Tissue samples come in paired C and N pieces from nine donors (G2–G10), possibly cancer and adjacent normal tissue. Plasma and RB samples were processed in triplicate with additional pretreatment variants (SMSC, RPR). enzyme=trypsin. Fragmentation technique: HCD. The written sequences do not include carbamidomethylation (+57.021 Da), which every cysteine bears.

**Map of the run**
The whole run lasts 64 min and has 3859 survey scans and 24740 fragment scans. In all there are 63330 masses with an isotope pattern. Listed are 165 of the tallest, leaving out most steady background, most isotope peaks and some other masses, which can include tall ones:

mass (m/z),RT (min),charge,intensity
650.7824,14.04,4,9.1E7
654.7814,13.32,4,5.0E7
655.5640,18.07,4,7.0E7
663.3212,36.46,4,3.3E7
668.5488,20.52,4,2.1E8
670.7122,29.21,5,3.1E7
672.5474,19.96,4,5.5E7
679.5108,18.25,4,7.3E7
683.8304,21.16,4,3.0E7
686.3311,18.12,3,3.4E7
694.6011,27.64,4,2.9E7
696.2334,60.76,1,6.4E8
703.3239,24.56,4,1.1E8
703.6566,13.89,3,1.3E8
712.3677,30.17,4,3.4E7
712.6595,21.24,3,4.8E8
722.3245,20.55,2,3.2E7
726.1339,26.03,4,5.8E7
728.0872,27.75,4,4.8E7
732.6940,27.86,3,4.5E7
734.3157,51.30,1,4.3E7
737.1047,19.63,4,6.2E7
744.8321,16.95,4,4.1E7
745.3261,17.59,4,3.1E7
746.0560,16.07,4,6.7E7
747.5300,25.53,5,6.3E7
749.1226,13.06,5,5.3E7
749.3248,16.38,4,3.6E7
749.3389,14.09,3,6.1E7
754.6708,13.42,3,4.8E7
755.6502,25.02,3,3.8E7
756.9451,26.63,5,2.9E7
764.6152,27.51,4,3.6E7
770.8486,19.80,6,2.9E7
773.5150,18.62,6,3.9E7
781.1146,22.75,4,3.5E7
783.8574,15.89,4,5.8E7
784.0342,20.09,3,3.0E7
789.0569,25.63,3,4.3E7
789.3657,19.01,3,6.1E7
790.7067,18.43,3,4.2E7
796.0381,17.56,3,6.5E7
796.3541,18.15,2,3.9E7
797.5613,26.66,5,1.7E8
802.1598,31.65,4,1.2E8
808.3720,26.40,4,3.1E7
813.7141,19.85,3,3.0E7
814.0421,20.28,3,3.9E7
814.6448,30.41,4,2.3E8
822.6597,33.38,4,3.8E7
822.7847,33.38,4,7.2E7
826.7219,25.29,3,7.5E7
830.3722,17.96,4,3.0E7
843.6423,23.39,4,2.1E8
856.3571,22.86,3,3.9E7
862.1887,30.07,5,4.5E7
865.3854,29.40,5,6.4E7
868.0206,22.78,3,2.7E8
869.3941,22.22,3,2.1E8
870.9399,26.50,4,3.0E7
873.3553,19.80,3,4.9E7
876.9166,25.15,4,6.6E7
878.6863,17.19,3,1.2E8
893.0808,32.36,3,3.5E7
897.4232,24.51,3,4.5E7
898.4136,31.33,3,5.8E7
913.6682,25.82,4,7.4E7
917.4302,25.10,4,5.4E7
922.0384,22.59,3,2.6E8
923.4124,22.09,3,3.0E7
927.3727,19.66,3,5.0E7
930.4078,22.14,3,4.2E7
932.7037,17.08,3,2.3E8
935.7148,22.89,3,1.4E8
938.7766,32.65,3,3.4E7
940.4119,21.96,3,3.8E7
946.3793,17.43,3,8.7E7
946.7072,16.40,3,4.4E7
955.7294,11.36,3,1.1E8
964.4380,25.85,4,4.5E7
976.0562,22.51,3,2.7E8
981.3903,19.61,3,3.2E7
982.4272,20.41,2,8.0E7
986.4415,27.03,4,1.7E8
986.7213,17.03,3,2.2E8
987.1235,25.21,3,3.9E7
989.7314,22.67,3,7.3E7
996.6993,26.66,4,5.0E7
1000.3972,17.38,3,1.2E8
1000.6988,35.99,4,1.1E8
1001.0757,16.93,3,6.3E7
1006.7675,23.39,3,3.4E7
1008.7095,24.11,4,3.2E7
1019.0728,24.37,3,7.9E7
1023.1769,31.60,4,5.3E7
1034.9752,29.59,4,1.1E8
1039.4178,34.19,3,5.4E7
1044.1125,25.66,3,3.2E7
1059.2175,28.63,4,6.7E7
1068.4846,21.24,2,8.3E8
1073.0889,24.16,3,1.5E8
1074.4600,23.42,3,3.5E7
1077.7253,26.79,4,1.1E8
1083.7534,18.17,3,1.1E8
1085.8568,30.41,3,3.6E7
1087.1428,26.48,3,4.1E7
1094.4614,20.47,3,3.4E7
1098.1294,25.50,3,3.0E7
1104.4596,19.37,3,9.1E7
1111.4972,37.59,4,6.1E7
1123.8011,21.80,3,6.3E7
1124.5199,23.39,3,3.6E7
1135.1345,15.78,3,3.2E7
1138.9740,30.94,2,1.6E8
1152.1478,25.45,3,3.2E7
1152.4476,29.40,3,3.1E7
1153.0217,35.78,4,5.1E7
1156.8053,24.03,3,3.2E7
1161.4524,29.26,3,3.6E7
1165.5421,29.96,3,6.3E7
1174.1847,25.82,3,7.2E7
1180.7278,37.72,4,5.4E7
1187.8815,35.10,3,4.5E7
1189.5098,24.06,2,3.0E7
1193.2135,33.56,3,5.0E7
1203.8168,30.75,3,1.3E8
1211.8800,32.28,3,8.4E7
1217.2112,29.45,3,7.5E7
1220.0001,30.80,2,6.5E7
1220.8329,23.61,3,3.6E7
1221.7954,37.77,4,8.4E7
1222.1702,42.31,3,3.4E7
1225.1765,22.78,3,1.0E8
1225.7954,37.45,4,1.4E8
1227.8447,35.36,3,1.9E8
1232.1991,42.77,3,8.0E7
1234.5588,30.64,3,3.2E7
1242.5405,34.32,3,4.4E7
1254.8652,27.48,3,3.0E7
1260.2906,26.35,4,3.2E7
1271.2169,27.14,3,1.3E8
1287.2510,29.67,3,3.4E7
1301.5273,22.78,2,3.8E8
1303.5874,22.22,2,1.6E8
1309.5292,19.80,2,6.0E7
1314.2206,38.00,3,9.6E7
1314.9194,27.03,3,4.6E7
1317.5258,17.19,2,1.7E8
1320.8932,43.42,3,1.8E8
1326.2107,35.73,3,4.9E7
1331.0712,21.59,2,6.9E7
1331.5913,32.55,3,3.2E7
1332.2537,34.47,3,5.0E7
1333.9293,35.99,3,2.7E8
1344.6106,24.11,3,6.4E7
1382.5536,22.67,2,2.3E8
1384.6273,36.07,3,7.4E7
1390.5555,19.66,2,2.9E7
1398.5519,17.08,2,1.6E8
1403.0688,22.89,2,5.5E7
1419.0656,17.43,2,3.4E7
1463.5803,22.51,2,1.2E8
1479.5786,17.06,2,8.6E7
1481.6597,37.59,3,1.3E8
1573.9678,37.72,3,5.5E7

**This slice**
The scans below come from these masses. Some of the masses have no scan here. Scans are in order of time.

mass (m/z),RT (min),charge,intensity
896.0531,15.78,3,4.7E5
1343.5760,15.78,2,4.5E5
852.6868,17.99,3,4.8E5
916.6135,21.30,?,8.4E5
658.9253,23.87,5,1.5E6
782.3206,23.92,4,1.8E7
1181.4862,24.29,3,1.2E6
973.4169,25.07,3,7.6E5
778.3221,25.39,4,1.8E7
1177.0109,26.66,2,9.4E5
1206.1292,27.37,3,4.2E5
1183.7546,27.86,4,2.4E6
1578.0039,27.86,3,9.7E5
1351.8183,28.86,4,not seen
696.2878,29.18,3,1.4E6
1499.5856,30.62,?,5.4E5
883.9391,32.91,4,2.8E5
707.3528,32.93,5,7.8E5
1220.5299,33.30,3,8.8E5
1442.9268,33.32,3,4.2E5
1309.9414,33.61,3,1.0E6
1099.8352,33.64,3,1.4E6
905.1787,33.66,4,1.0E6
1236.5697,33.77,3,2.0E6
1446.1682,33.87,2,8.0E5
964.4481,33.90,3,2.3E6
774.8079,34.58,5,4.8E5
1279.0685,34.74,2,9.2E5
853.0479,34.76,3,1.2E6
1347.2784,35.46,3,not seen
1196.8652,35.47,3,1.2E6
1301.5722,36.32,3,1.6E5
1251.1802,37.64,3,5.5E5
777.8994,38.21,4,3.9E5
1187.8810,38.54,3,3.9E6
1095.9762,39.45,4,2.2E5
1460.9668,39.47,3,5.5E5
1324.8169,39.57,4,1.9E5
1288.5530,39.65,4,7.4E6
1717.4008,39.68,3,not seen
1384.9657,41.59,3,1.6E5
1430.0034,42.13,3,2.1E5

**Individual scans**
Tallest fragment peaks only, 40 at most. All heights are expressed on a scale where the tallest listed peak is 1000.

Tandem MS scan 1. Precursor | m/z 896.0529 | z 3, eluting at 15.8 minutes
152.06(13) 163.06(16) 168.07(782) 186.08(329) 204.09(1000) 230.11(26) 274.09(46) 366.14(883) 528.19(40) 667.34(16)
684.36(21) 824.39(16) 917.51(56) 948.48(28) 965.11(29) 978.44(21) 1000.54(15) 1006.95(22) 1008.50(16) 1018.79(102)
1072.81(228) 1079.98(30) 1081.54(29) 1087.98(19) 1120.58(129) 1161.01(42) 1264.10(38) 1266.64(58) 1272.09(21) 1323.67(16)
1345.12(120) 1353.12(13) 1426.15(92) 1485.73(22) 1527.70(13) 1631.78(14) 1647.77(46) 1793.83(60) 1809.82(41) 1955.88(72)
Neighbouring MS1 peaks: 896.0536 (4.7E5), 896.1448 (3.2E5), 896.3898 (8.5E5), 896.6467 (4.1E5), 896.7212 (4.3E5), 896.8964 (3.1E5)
Peak annotations:
mz,ion
168.07,HexNAc-2H2O
186.08,HexNAc-H2O
204.09,HexNAc
230.11,b2
366.14,HexHexNAc
528.19,Hex2HexNAc
667.34,b6-NH3
684.36,b6
824.39,Y4²⁺
917.51,Y0
1120.58,Y1
1266.64,Y1+Fuc
1323.67,Y2
1485.73,Y3
1647.77,Y4
1809.82,Y5
Top candidate: TQIQNVSK plus an N-glycan near 1769 Da; its composition is open
Certainty: high

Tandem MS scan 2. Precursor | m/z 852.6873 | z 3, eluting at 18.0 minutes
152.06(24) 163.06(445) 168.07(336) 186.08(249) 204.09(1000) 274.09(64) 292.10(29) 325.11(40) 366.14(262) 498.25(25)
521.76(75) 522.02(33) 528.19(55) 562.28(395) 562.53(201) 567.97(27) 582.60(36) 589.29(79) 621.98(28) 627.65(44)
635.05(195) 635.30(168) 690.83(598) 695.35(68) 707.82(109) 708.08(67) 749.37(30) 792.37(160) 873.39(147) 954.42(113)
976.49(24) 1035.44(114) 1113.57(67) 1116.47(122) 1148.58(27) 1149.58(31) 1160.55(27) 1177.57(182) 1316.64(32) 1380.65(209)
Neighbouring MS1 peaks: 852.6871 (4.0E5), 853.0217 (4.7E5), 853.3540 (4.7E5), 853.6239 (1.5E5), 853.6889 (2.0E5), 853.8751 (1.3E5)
Peak annotations: none
Top candidate: unknown

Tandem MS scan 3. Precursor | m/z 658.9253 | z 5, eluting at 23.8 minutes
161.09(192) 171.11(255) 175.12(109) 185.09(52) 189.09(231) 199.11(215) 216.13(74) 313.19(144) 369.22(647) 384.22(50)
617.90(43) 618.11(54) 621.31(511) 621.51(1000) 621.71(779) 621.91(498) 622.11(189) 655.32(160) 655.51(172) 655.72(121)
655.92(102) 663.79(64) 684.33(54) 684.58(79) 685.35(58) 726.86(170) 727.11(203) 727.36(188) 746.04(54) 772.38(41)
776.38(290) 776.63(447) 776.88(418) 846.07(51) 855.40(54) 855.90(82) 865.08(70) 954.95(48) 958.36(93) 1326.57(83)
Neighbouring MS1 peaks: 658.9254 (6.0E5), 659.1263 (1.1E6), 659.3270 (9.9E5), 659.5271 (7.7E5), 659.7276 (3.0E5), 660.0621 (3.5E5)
Peak annotations:
mz,ion
161.09,a2
175.12,y1
189.09,b2
313.19,int PSK
369.22,y3
384.22,int PGTK
621.31,y29⁵⁺
621.51,y29⁵⁺ isotope
621.71,y29⁵⁺ 2nd isotope
621.91,y29⁵⁺ 3rd isotope
655.32,parent-H2O⁵⁺
655.51,parent-NH3⁵⁺
663.79,y11²⁺
855.40,y15²⁺
855.90,y15²⁺ isotope
1326.57,y11
Top candidate: STPTPSKPSSTPSKPTPGTKPPECPDFDPPR
Certainty: low

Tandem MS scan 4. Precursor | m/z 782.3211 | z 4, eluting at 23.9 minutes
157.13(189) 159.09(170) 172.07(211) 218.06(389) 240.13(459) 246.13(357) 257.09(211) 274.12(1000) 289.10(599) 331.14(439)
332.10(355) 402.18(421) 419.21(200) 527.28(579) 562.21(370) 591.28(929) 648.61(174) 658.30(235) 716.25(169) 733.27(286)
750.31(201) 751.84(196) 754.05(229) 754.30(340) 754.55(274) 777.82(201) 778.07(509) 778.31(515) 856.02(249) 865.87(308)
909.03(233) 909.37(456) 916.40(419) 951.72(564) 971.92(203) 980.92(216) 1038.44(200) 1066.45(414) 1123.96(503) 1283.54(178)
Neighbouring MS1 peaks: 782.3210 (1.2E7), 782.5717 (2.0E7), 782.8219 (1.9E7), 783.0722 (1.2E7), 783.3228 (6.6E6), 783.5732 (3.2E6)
Peak annotations:
mz,ion
159.09,imm. W
172.07,int GN
218.06,int CG
246.13,a2
274.12,b2
289.10,int CGA
331.14,b3
332.10,int CGN
402.18,b4
527.28,y5-CH4SO
562.21,b5
591.28,y5
658.30,y11²⁺
716.25,b7-NH3
733.27,b7
754.05,y26⁴⁺
754.30,y26⁴⁺ isotope
754.55,y26⁴⁺ 2nd isotope
777.82,parent-H2O⁴⁺
778.07,parent-NH3⁴⁺
778.31,parent-NH3⁴⁺ isotope
865.87,y14²⁺
909.03,y23³⁺
909.37,y23³⁺ isotope
916.40,y15²⁺
951.72,y25³⁺
971.92,y16-NH3²⁺
1066.45,y18²⁺
1123.96,y19²⁺
Top candidate: LCGACGNFDGDQTNDWHDSQEKPAM(+15.99)EK
Certainty: high

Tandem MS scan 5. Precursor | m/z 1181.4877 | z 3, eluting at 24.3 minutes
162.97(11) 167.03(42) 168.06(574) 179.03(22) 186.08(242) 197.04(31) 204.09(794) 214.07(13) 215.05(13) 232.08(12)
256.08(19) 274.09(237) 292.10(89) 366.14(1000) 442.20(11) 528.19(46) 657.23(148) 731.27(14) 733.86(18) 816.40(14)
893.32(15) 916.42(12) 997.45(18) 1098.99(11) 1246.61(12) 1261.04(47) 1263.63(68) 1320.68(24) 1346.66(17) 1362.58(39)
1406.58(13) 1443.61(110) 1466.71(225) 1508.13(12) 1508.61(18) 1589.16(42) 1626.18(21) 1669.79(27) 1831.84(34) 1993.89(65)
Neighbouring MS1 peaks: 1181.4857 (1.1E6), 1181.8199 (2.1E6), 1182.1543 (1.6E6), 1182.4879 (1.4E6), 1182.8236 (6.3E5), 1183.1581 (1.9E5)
Peak annotations:
mz,ion
168.06,HexNAc-2H2O
186.08,HexNAc-H2O
204.09,HexNAc
274.09,NeuAc-H2O
292.10,NeuAc
366.14,HexHexNAc
442.20,b4
528.19,Hex2HexNAc
657.23,HexHexNAcNeuAc
733.86,Y1²⁺
816.40,b7
916.42,Y3²⁺
997.45,Y4²⁺
1263.63,Y0
1466.71,Y1
1669.79,Y2
1831.84,Y3
1993.89,Y4
Top candidate: ANQQLN(+2278.81)FTEAK
Certainty: high

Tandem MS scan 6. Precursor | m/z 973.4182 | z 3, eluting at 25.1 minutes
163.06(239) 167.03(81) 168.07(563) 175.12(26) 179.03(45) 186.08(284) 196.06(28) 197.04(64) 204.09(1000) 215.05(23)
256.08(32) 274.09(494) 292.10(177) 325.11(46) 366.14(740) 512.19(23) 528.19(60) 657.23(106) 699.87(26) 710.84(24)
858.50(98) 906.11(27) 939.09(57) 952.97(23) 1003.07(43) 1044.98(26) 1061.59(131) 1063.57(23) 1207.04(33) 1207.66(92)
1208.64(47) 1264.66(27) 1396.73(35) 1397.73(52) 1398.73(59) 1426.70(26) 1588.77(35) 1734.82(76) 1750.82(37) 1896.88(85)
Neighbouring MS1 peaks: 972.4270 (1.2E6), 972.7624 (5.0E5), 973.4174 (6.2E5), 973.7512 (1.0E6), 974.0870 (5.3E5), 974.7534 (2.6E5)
Peak annotations: none
Top candidate: no peptide assigned

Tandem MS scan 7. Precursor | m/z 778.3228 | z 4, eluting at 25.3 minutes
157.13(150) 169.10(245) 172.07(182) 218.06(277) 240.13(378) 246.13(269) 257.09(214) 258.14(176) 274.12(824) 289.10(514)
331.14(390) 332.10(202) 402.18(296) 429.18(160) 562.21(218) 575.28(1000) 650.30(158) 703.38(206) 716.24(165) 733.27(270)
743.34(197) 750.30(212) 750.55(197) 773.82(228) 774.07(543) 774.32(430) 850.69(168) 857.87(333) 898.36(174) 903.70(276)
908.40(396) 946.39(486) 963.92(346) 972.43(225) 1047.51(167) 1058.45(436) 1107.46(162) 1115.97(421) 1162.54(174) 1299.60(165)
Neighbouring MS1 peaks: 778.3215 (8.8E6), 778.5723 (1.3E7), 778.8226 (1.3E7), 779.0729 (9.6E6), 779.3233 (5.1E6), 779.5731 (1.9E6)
Against scan 4, the neutral mass is about 15.99 Da lighter. The peaks in common include that scan's b2, b3, b4, b5 and b7. Moved by the same mass, divided by the ion's charge: scan 4's y5 to 575.28, y11²⁺ to 650.30, y14²⁺ to 857.87, y15²⁺ to 908.40, y18²⁺ to 1058.45.
Peak annotations:
mz,ion
169.10,int PA
172.07,int GN
218.06,int CG
246.13,a2
258.14,y2-H2O
274.12,b2
289.10,int CGA
331.14,b3
332.10,int CGN
402.18,b4
429.18,int PAME
562.21,b5
575.28,y5
650.30,y11²⁺
703.38,y6
716.24,b7-NH3
733.27,b7
743.34,y12²⁺
773.82,parent-H2O⁴⁺
774.07,parent-NH3⁴⁺
774.32,parent-NH3⁴⁺ isotope
857.87,y14²⁺
903.70,y23³⁺
908.40,y15²⁺
946.39,y25³⁺
963.92,y16-NH3²⁺
972.43,y16²⁺
1047.51,y9
1058.45,y18²⁺
1107.46,y19-NH3²⁺
1115.97,y19²⁺
1162.54,y10
1299.60,y11
Top candidate: LCGACGNFDGDQTNDWHDSQEKPAMEK
Certainty: very high

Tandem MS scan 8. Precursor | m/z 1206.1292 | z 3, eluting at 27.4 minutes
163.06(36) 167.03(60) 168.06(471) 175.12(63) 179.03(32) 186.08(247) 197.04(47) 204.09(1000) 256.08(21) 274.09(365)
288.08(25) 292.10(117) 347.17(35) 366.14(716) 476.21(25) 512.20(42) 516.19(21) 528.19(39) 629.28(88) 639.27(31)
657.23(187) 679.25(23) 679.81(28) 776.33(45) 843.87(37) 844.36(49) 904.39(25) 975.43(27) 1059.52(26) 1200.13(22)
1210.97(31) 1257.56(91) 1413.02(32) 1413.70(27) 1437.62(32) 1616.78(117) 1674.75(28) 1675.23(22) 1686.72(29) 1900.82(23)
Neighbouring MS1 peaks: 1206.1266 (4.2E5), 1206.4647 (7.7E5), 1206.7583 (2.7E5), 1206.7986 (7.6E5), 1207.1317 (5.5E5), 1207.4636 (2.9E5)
Peak annotations:
mz,ion
175.12,y1
347.17,y3
476.21,y4
516.19,b5
629.28,y11²⁺
639.27,y5
679.25,b6
679.81,y12²⁺
776.33,y6
843.87,y15²⁺
844.36,y15²⁺ isotope
904.39,y7
975.43,y8
1200.13,parent-H2O³⁺
1210.97,y21²⁺
1257.56,y11
1413.02,y24²⁺
1686.72,y15
Top candidate: LDDGDYLCEDGCQN(+0.98)NCPACTPGQAQHYEGDR
Certainty: low
Close rivals: LDDGDYLCEDGCQNN(+0.98)CPACTPGQAQHYEGDR - low

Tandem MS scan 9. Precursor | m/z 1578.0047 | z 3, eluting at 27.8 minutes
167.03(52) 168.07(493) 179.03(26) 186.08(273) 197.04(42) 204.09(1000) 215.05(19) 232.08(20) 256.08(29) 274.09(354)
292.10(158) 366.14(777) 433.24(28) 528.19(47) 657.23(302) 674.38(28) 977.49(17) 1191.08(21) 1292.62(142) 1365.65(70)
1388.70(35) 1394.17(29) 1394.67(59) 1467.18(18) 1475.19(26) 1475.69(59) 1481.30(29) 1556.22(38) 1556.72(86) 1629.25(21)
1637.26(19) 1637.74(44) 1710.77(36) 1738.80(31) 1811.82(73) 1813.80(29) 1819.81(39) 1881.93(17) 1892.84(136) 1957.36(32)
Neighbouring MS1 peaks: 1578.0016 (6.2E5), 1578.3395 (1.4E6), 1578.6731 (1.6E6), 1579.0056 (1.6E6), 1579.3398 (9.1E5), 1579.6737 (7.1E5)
Peak annotations:
mz,ion
168.07,HexNAc-2H2O
186.08,HexNAc-H2O
204.09,HexNAc
274.09,NeuAc-H2O
292.10,NeuAc
366.14,HexHexNAc
433.24,y4
528.19,Hex2HexNAc
657.23,HexHexNAcNeuAc
674.38,y6
977.49,y9
1191.08,Y0²⁺
1292.62,Y1²⁺
1365.65,Y1+Fuc²⁺
1388.70,y14
1394.17,Y2²⁺
1394.67,Y2²⁺ isotope
1475.19,Y3²⁺
1475.69,Y3²⁺ isotope
1556.22,Y4²⁺
1556.72,Y4²⁺ isotope
1881.93,y18
Top candidate: NN(+2350.83)ATVHEQVGGPSLTSDLQAQSK
Certainty: high

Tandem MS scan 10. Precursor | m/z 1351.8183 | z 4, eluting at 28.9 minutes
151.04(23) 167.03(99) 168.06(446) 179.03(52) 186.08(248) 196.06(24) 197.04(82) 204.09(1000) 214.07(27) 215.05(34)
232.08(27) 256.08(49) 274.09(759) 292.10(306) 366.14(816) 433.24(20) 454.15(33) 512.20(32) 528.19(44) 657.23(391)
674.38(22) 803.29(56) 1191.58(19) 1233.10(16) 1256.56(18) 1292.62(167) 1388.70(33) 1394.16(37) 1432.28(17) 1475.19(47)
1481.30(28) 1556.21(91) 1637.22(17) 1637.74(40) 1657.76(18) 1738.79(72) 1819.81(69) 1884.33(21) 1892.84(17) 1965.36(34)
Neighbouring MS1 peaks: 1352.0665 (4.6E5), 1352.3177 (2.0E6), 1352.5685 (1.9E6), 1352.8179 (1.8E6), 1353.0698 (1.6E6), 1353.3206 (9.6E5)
Peak annotations: none
Top candidate: no confident match

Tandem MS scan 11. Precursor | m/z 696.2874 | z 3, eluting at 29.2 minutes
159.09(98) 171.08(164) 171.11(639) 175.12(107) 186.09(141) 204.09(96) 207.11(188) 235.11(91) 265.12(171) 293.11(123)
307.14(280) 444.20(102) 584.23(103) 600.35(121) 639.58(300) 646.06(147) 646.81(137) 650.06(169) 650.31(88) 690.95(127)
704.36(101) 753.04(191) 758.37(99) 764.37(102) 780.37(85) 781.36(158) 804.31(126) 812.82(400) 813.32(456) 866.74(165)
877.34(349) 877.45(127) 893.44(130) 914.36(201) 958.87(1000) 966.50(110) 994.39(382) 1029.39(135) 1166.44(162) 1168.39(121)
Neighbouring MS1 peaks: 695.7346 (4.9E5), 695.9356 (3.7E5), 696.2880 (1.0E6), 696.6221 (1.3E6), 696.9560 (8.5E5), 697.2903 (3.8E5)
Peak annotations:
mz,ion
159.09,imm. W
171.11,b2
186.09,int GQ
207.11,int AY-CO
235.11,int AY
265.12,int YE-CO
293.11,int YE
307.14,y2
444.20,y3
639.58,y14³⁺
804.31,y12-NH3²⁺
812.82,y12²⁺
813.32,b13-H2O²⁺
877.34,y13²⁺
914.36,y6
958.87,y14²⁺
994.39,y15²⁺
1029.39,y7
1166.44,y8
Top candidate: VAYEGQSWHDYCFHCK
Certainty: very high

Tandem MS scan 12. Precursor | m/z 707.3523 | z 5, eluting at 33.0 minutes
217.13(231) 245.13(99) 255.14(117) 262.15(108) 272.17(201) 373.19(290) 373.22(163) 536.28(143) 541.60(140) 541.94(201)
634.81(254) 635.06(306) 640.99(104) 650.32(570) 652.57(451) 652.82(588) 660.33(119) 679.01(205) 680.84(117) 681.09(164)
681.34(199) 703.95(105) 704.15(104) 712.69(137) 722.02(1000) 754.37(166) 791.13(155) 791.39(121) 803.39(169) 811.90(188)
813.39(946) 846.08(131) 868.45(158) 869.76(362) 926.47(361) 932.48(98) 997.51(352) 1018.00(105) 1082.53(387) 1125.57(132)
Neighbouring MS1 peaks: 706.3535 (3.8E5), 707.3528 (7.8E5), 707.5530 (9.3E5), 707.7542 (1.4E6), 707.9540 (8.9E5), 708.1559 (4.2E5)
Peak annotations:
mz,ion
217.13,int PF-CO
245.13,int PF
255.14,y2-NH3
272.17,y2
373.19,int PFQ
373.22,y3
536.28,y4
541.60,b14³⁺
541.94,b14³⁺ isotope
640.99,b17³⁺
650.32,y5
679.01,b19³⁺
722.02,b20³⁺
754.37,b21³⁺
803.39,b22³⁺
811.90,b14²⁺
813.39,y6
846.08,b23³⁺
868.45,b15²⁺
869.76,b24³⁺
926.47,y7
932.48,b16²⁺
997.51,y8
1018.00,b19²⁺
1082.53,b20²⁺
1125.57,y9
Top candidate: SSNKPQRPVFTHENIQGGGEPFQALYNYTPR
Certainty: very high

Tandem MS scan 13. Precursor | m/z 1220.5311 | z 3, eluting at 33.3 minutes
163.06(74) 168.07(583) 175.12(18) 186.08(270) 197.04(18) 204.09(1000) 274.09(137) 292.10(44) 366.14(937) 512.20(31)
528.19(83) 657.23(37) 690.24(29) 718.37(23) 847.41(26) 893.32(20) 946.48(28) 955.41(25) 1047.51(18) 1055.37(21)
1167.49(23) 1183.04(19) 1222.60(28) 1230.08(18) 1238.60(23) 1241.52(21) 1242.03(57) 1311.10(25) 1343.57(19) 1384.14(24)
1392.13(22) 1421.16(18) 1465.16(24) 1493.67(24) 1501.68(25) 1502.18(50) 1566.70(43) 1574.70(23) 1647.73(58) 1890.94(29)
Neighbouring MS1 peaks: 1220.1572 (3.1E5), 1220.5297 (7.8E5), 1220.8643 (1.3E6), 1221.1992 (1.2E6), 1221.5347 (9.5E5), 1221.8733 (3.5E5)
Peak annotations:
mz,ion
168.07,HexNAc-2H2O
175.12,y1
186.08,HexNAc-H2O
204.09,HexNAc
366.14,HexHexNAc
512.20,HexHexNAcFuc
528.19,Hex2HexNAc
718.37,y6
847.41,y7
946.48,y8
1047.51,Y1²⁺
1230.08,Y3²⁺
1311.10,Y4²⁺
1392.13,Y5²⁺
1890.94,Y0
Top candidate: NTSAASTAQLVEATEELR with an N-glycan of about 1769 Da, composition not settled
Certainty: high

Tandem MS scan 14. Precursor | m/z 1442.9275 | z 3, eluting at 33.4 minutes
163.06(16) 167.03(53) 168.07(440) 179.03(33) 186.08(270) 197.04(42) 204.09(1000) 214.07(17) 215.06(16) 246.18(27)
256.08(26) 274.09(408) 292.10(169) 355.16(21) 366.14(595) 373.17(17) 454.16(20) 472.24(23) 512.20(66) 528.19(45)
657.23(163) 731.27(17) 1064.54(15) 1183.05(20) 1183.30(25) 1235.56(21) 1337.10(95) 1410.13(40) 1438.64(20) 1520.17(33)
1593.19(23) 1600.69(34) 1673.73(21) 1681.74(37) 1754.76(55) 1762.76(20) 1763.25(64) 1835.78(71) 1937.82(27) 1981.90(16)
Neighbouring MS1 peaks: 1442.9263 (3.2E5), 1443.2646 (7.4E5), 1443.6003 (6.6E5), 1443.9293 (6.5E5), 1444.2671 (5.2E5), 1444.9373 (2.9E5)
Peak annotations:
mz,ion
168.07,HexNAc-2H2O
186.08,HexNAc-H2O
204.09,HexNAc
246.18,y2
274.09,NeuAc-H2O
292.10,NeuAc
355.16,b4-H2O
366.14,HexHexNAc
373.17,b4
472.24,b5
512.20,HexHexNAcFuc
528.19,Hex2HexNAc
657.23,HexHexNAcNeuAc
1064.54,b10
1235.56,Y0²⁺
1337.10,Y1²⁺
1410.13,Y1+Fuc²⁺
1438.64,Y2²⁺
Top candidate: DGSIVIHNLDYSDN(+1856.66)GTFTCDVK
Certainty: high

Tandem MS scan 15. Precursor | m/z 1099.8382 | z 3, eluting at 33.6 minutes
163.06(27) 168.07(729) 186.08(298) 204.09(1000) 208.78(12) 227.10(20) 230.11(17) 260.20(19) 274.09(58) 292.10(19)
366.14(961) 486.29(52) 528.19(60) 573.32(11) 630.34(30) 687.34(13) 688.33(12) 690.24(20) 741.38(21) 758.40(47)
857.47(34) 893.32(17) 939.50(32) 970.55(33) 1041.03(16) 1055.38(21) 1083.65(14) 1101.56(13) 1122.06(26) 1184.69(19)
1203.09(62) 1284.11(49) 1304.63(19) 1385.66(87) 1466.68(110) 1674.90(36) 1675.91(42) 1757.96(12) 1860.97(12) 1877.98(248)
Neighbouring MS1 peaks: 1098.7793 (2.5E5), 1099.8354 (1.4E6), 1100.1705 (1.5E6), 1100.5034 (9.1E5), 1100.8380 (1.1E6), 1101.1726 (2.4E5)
Peak annotations:
mz,ion
168.07,HexNAc-2H2O
186.08,HexNAc-H2O
204.09,HexNAc
227.10,int PE
230.11,b2
260.20,y2
366.14,HexHexNAc
486.29,y4
528.19,Hex2HexNAc
573.32,y5
630.34,y6
687.34,b6-H2O
688.33,b6-NH3
741.38,y7-NH3
758.40,y7
857.47,y8
939.50,Y1²⁺
970.55,y9
1041.03,Y2²⁺
1083.65,y10
1122.06,Y3²⁺
1184.69,y11
1203.09,Y4²⁺
1284.11,Y5²⁺
1674.90,Y0
1675.91,Y0 isotope
1877.98,Y1
Top candidate: TQNFTLLVQGSPELK with an N-glycan of about 1623 Da, composition not settled
Certainty: high

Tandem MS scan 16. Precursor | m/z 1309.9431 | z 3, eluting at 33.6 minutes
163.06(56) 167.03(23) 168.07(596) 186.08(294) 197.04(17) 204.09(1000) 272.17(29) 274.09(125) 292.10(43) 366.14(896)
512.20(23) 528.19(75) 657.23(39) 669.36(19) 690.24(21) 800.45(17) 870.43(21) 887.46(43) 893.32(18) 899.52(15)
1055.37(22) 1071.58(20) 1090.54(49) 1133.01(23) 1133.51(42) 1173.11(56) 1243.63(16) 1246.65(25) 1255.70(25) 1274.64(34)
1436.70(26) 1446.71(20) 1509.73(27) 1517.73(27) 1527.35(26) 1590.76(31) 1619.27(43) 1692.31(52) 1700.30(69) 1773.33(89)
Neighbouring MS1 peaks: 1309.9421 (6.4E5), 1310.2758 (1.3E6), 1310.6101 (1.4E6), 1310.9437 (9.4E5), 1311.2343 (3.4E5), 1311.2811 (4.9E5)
Peak annotations: none
Top candidate: no peptide assigned

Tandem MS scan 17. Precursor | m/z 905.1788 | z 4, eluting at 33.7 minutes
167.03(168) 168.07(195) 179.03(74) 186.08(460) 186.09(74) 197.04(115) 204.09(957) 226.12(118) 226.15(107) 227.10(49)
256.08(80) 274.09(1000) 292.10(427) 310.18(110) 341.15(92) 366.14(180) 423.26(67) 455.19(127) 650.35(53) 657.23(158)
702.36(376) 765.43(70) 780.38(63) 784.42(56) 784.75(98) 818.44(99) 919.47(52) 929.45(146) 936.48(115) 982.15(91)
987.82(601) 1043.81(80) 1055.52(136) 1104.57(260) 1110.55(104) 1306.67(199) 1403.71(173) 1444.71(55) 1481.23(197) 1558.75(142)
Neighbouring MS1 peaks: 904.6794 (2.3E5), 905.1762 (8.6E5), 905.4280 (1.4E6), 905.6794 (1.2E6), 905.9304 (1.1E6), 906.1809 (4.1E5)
Peak annotations: none
Top candidate: unidentified

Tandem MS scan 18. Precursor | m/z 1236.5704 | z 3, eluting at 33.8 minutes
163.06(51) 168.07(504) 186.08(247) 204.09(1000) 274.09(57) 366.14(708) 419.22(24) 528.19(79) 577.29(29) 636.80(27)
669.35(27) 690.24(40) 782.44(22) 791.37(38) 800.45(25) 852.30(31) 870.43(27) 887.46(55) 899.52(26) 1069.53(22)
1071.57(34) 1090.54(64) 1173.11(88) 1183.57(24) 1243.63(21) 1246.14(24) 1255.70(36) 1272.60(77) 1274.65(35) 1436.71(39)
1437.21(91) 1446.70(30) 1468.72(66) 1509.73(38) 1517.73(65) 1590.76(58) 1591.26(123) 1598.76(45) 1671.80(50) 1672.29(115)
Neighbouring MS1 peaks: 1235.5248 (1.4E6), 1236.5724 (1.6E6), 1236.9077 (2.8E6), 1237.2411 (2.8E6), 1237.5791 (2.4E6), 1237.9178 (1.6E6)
Peak annotations:
mz,ion
168.07,HexNAc-2H2O
186.08,HexNAc-H2O
204.09,HexNAc
366.14,HexHexNAc
419.22,y4
528.19,Hex2HexNAc
577.29,y6
669.35,b7-H2O
782.44,b8-H2O
800.45,b8
870.43,y9-NH3
887.46,y9
899.52,b9
1071.57,b11
1173.11,Y1²⁺
1243.63,y13
1246.14,Y1+Fuc²⁺
1255.70,b13
1274.65,Y2²⁺
1436.71,Y4²⁺
1437.21,Y4²⁺ isotope
1517.73,Y5²⁺
Top candidate: SLTQGSLIVGDLAPVNGTSQGK plus an N-glycan near 1566 Da; its composition is open
Certainty: high

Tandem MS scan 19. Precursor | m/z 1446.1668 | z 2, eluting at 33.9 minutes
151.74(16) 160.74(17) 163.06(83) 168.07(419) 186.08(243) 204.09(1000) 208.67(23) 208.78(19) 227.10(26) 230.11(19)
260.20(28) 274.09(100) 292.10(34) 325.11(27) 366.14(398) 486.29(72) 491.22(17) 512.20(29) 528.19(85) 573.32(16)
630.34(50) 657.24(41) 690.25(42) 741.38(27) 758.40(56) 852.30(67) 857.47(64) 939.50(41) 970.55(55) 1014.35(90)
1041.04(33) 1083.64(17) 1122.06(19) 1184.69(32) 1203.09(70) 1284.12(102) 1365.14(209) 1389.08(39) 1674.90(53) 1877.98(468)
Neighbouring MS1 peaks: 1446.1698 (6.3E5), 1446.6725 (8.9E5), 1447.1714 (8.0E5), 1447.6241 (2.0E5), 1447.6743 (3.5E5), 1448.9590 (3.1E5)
Peak annotations:
mz,ion
168.07,HexNAc-2H2O
186.08,HexNAc-H2O
204.09,HexNAc
227.10,int PE
230.11,b2
260.20,y2
366.14,HexHexNAc
486.29,y4
491.22,b4
528.19,Hex2HexNAc
573.32,y5
630.34,y6
741.38,y7-NH3
758.40,y7
857.47,y8
939.50,Y1²⁺
970.55,y9
1041.04,Y2²⁺
1083.64,y10
1122.06,Y3²⁺
1184.69,y11
1203.09,Y4²⁺
1284.12,Y5²⁺
1674.90,Y0
1877.98,Y1
Top candidate: TQNFTLLVQGSPELK carrying about 1216 Da of N-glycan of unsettled composition
Certainty: high

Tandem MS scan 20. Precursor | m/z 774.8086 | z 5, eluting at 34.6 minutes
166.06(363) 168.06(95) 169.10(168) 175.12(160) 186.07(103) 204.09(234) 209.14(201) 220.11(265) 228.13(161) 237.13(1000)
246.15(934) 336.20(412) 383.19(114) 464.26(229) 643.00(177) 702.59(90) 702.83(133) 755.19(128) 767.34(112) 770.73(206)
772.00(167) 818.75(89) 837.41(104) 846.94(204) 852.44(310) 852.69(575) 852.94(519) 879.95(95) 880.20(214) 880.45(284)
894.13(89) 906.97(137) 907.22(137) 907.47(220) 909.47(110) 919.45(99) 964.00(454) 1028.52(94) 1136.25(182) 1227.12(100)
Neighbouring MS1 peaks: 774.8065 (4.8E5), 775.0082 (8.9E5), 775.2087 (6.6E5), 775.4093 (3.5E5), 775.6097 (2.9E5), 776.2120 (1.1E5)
Peak annotations:
mz,ion
169.10,int PA
175.12,y1
209.14,a2
228.13,int VQ
237.13,b2
246.15,y2
336.20,b3
383.19,int PAVD
464.26,b4
643.00,y17³⁺
837.41,y7
846.94,y15²⁺
894.13,y25³⁺
906.97,y16-NH3²⁺
907.47,y16-NH3²⁺ isotope
964.00,y17²⁺
1028.52,y18²⁺
1136.25,y33³⁺
1227.12,y23²⁺
Top candidate: VHVQPAVDTSGVKVSGPGVEPHGVLREVTTEFTVDAR
Certainty: high

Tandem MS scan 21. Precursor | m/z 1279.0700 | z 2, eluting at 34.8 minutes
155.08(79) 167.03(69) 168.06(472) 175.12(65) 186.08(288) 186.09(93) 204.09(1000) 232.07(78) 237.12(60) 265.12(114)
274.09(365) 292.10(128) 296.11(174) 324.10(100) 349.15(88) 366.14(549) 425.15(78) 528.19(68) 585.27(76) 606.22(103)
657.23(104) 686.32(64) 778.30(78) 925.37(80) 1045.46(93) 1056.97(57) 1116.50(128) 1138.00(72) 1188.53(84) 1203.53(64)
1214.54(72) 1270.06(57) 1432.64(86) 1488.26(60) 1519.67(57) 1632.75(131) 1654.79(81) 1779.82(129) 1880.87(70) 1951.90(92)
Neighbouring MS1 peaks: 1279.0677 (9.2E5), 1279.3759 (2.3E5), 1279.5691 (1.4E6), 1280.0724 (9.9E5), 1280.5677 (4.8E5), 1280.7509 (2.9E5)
Peak annotations:
mz,ion
186.09,b2
265.12,y2-H2O
349.15,b3
425.15,int CYT
585.27,b5
606.22,y4
686.32,b6
778.30,y6
925.37,y7
1045.46,b11
1116.50,b12
1138.00,b22²⁺
1188.53,b23²⁺
1203.53,b13
1270.06,parent-H2O²⁺
1432.64,b15
1519.67,b16
1632.75,b17
1779.82,b18
1880.87,b19
1951.90,b20
Top candidate: GQYVHTGSSGAASTQSLFTACYTY
Certainty: very high

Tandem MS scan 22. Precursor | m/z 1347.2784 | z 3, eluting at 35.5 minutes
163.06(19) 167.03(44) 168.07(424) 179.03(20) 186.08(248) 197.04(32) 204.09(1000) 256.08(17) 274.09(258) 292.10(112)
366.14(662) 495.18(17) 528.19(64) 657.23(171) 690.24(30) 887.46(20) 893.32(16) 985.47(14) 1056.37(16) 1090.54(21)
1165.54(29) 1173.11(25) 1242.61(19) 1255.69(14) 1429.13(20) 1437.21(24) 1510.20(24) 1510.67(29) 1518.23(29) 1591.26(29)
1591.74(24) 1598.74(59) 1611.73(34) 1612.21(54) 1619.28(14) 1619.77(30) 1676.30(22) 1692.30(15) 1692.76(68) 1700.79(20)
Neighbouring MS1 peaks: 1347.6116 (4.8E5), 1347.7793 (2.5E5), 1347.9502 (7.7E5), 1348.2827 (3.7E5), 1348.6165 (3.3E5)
Peak annotations: none
Top candidate: unknown

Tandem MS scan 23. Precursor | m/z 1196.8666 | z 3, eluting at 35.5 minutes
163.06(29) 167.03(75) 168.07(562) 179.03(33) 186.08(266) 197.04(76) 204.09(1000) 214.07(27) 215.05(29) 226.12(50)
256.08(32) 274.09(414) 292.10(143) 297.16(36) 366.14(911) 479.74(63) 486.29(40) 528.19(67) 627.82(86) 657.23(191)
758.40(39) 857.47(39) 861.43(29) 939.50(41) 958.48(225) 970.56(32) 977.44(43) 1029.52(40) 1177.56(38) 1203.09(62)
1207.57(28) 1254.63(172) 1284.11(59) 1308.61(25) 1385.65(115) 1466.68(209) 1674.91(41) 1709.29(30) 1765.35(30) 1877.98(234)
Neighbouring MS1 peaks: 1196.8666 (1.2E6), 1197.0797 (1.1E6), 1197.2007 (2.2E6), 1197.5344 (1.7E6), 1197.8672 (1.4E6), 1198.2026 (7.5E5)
Peak annotations:
mz,ion
168.07,HexNAc-2H2O
186.08,HexNAc-H2O
204.09,HexNAc
274.09,NeuAc-H2O
292.10,NeuAc
366.14,HexHexNAc
486.29,y4
528.19,Hex2HexNAc
657.23,HexHexNAcNeuAc
758.40,y7
857.47,y8
939.50,Y1²⁺
970.56,y9
1203.09,Y4²⁺
1284.11,Y5²⁺
1674.91,Y0
1877.98,Y1
Top candidate: TQN(+1913.68)FTLLVQGSPELK
Certainty: high

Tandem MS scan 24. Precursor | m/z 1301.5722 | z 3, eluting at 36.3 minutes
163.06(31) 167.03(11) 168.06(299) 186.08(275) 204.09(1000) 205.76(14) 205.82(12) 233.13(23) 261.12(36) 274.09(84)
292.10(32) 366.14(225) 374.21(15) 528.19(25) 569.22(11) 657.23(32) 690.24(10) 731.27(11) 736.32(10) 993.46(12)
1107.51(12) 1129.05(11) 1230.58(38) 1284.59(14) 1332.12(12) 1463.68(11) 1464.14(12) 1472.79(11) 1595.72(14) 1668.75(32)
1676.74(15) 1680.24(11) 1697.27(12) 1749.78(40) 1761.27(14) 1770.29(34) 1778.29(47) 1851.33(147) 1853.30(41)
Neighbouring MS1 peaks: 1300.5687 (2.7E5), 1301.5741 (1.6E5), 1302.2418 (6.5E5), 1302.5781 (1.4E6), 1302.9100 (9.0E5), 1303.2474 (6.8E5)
Peak annotations: none
Top candidate: unidentified

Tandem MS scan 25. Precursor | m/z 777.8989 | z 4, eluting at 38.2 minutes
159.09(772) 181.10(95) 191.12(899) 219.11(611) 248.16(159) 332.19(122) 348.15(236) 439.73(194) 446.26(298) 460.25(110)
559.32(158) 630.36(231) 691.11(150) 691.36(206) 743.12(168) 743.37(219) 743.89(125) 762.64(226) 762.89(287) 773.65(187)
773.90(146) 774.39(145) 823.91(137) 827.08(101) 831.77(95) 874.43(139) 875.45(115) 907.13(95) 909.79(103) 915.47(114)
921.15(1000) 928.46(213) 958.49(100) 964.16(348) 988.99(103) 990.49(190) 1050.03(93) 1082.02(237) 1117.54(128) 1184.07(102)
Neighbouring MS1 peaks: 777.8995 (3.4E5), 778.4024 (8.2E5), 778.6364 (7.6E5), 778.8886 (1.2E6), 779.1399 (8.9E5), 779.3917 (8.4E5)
Peak annotations:
mz,ion
191.12,a2
219.11,b2
332.19,y3
348.15,b3
460.25,y4
559.32,y5
630.36,y6
691.11,y26⁴⁺
691.36,y26⁴⁺ isotope
743.89,y14²⁺
773.65,parent-NH3⁴⁺
773.90,parent-NH3⁴⁺ isotope
823.91,y15²⁺
827.08,b23³⁺
874.43,y16²⁺
921.15,y26³⁺
964.16,y27³⁺
1117.54,b21-H2O²⁺
Top candidate: AFEPATGRVIATFTCSGEKEVNLAVQNAK
Certainty: high

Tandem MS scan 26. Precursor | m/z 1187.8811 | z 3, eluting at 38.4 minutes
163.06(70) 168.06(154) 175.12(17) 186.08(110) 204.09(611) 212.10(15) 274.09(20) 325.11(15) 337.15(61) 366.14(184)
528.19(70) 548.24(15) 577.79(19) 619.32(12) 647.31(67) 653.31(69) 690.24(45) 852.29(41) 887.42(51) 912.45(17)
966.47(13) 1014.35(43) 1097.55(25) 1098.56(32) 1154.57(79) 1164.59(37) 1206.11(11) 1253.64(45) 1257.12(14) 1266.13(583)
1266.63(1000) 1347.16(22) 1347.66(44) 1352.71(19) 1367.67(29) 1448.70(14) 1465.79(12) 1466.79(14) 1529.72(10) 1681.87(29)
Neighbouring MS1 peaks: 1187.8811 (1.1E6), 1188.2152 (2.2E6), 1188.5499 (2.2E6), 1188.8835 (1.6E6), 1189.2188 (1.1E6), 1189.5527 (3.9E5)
Peak annotations: none
Top candidate: not identified

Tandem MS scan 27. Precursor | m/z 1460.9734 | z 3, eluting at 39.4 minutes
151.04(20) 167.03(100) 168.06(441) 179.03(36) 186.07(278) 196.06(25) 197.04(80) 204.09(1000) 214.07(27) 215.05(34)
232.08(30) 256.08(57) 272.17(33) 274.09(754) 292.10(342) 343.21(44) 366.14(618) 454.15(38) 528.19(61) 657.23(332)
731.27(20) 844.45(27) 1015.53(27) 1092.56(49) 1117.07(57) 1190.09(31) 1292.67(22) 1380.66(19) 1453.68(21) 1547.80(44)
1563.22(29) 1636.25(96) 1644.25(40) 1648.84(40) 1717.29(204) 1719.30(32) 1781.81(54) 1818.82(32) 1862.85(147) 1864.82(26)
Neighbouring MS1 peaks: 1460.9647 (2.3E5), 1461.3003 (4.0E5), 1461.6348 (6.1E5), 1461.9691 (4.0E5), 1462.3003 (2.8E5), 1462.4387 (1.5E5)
Peak annotations:
mz,ion
168.06,HexNAc-2H2O
186.07,HexNAc-H2O
204.09,HexNAc
272.17,y2
274.09,NeuAc-H2O
292.10,NeuAc
343.21,y3
366.14,HexHexNAc
528.19,Hex2HexNAc
657.23,HexHexNAcNeuAc
844.45,y8
1015.53,Y0²⁺
1092.56,y10
1117.07,Y1²⁺
1190.09,Y1+Fuc²⁺
1292.67,y12
1380.66,Y4²⁺
1547.80,y15
1648.84,y16
Top candidate: GPN(+2350.83)LTSPASITFTTGLEAPR
Certainty: high

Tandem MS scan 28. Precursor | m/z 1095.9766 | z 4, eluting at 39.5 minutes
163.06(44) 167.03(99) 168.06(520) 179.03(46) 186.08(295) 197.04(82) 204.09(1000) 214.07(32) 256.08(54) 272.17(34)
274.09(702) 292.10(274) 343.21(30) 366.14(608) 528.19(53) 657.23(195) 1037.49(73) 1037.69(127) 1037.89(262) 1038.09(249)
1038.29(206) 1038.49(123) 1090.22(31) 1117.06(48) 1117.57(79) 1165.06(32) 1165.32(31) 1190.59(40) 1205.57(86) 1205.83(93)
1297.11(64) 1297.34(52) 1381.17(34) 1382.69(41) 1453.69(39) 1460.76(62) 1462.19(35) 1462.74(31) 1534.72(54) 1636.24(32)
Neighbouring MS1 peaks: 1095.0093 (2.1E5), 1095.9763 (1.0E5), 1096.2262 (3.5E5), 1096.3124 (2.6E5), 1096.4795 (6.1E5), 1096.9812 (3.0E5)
Peak annotations: none
Top candidate: no confident match

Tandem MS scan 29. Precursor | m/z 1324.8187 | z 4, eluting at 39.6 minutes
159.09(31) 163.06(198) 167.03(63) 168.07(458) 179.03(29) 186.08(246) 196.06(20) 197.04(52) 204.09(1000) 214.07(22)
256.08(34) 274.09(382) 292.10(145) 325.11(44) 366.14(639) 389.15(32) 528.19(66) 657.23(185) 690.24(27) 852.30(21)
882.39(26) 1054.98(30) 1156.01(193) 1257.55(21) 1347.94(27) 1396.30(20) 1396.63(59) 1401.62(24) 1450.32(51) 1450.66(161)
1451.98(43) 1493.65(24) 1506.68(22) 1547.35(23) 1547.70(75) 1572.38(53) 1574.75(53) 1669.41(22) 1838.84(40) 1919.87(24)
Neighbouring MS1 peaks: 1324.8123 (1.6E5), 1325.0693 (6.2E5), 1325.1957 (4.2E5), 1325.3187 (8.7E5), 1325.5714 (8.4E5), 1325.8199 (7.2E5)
Peak annotations: none
Top candidate: unassigned

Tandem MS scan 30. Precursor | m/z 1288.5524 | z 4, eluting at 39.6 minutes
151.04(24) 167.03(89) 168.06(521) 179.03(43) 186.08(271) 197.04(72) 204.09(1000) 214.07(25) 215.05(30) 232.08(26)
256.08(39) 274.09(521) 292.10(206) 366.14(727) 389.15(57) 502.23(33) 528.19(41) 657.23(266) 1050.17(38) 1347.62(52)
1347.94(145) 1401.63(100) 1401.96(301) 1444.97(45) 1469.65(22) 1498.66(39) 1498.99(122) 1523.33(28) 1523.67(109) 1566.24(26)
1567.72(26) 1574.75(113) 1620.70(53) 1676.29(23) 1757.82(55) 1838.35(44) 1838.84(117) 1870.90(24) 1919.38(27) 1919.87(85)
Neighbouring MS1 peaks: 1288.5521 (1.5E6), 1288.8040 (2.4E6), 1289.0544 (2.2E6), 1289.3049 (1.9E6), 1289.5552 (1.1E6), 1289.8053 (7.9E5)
Peak annotations: none
Top candidate: unidentified

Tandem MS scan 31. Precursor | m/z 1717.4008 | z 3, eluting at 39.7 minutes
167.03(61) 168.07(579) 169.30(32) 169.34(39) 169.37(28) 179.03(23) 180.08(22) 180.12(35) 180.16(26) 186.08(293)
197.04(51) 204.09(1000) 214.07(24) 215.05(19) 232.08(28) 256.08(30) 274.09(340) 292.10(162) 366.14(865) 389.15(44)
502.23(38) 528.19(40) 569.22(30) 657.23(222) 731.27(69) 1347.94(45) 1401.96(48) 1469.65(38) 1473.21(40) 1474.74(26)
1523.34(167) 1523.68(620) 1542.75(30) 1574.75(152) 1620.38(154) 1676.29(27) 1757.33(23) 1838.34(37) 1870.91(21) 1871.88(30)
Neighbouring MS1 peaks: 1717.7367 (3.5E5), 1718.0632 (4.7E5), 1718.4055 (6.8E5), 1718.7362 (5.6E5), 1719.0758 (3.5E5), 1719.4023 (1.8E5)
Peak annotations: none
Top candidate: unassigned

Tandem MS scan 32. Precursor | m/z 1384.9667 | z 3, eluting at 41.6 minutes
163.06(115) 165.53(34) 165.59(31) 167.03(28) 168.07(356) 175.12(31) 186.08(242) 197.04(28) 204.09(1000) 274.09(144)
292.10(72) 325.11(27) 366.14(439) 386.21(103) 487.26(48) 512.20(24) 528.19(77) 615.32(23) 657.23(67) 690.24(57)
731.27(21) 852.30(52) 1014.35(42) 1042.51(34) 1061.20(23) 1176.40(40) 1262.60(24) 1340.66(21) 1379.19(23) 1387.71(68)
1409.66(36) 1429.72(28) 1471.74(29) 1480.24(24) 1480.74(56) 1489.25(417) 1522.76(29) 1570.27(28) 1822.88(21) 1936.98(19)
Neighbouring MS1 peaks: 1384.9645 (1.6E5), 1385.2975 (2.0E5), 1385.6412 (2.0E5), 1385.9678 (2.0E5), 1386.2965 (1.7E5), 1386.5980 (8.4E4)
Peak annotations:
mz,ion
168.07,HexNAc-2H2O
175.12,y1
186.08,HexNAc-H2O
204.09,HexNAc
366.14,HexHexNAc
386.21,y3
487.26,y4
528.19,Hex2HexNAc
615.32,y5
1042.51,b10
1387.71,Y0²⁺
1489.25,Y1²⁺
Top candidate: IPSPTLFGNDINSVLFTTQNQTPNR with an N-glycan of about 1378 Da, composition not settled
Certainty: high

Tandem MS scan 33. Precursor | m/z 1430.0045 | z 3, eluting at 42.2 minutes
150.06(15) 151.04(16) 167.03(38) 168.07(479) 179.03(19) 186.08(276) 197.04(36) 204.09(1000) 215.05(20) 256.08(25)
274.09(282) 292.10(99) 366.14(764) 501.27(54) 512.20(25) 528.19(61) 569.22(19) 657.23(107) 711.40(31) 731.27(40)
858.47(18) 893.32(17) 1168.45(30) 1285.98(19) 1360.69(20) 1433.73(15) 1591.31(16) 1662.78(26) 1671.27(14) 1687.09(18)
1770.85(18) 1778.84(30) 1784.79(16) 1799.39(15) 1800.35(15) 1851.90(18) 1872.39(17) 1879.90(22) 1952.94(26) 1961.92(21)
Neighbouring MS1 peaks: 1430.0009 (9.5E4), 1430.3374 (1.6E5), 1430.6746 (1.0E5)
Peak annotations: none
Top candidate: unidentified

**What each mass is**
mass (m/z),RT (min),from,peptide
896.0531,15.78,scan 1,"TQIQNVSK, glycosylated (about 1769 Da of glycan, composition uncertain)"
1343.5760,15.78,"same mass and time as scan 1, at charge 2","TQIQNVSK with an N-glycan of about 1769 Da, composition not settled"
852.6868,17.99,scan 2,unknown
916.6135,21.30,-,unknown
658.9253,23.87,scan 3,STPTPSKPSSTPSKPTPGTKPPECPDFDPPR (uncertain)
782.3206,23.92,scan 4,LCGACGNFDGDQTNDWHDSQEKPAM(+15.99)EK
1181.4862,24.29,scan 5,ANQQLN(+2278.81)FTEAK
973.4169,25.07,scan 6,unknown
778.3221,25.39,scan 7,LCGACGNFDGDQTNDWHDSQEKPAMEK
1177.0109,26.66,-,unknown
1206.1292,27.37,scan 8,LDDGDYLCEDGCQN(+0.98)NCPACTPGQAQHYEGDR (site uncertain)
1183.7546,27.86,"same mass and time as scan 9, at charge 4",NN(+2350.83)ATVHEQVGGPSLTSDLQAQSK
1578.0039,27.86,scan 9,NN(+2350.83)ATVHEQVGGPSLTSDLQAQSK
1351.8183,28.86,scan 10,unknown
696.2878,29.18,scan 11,VAYEGQSWHDYCFHCK
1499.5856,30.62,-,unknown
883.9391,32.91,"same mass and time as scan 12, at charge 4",SSNKPQRPVFTHENIQGGGEPFQALYNYTPR
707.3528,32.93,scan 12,SSNKPQRPVFTHENIQGGGEPFQALYNYTPR
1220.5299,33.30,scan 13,"NTSAASTAQLVEATEELR, glycosylated (about 1769 Da of glycan, composition uncertain)"
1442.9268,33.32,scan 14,DGSIVIHNLDYSDN(+1856.66)GTFTCDVK
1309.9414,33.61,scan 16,unknown
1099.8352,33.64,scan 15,"TQNFTLLVQGSPELK, glycosylated (about 1623 Da of glycan, composition uncertain)"
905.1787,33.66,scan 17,unknown
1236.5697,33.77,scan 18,"SLTQGSLIVGDLAPVNGTSQGK with an N-glycan of about 1566 Da, composition not settled"
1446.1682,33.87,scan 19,"TQNFTLLVQGSPELK, glycosylated (about 1216 Da of glycan, composition uncertain)"
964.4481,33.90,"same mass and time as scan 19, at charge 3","TQNFTLLVQGSPELK with an N-glycan of about 1216 Da, composition not settled"
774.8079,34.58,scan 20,VHVQPAVDTSGVKVSGPGVEPHGVLREVTTEFTVDAR
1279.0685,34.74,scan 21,GQYVHTGSSGAASTQSLFTACYTY
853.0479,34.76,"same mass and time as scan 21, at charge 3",GQYVHTGSSGAASTQSLFTACYTY
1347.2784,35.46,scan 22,unknown
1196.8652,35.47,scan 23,TQN(+1913.68)FTLLVQGSPELK
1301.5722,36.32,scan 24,unknown
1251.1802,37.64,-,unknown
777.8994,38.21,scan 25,AFEPATGRVIATFTCSGEKEVNLAVQNAK
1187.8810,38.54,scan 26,unknown
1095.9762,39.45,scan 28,unknown
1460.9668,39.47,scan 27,GPN(+2350.83)LTSPASITFTTGLEAPR
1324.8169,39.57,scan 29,unknown
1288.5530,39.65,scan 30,unknown
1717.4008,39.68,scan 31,unknown
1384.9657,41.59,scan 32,"IPSPTLFGNDINSVLFTTQNQTPNR, glycosylated (about 1378 Da of glycan, composition uncertain)"
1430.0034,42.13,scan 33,unknown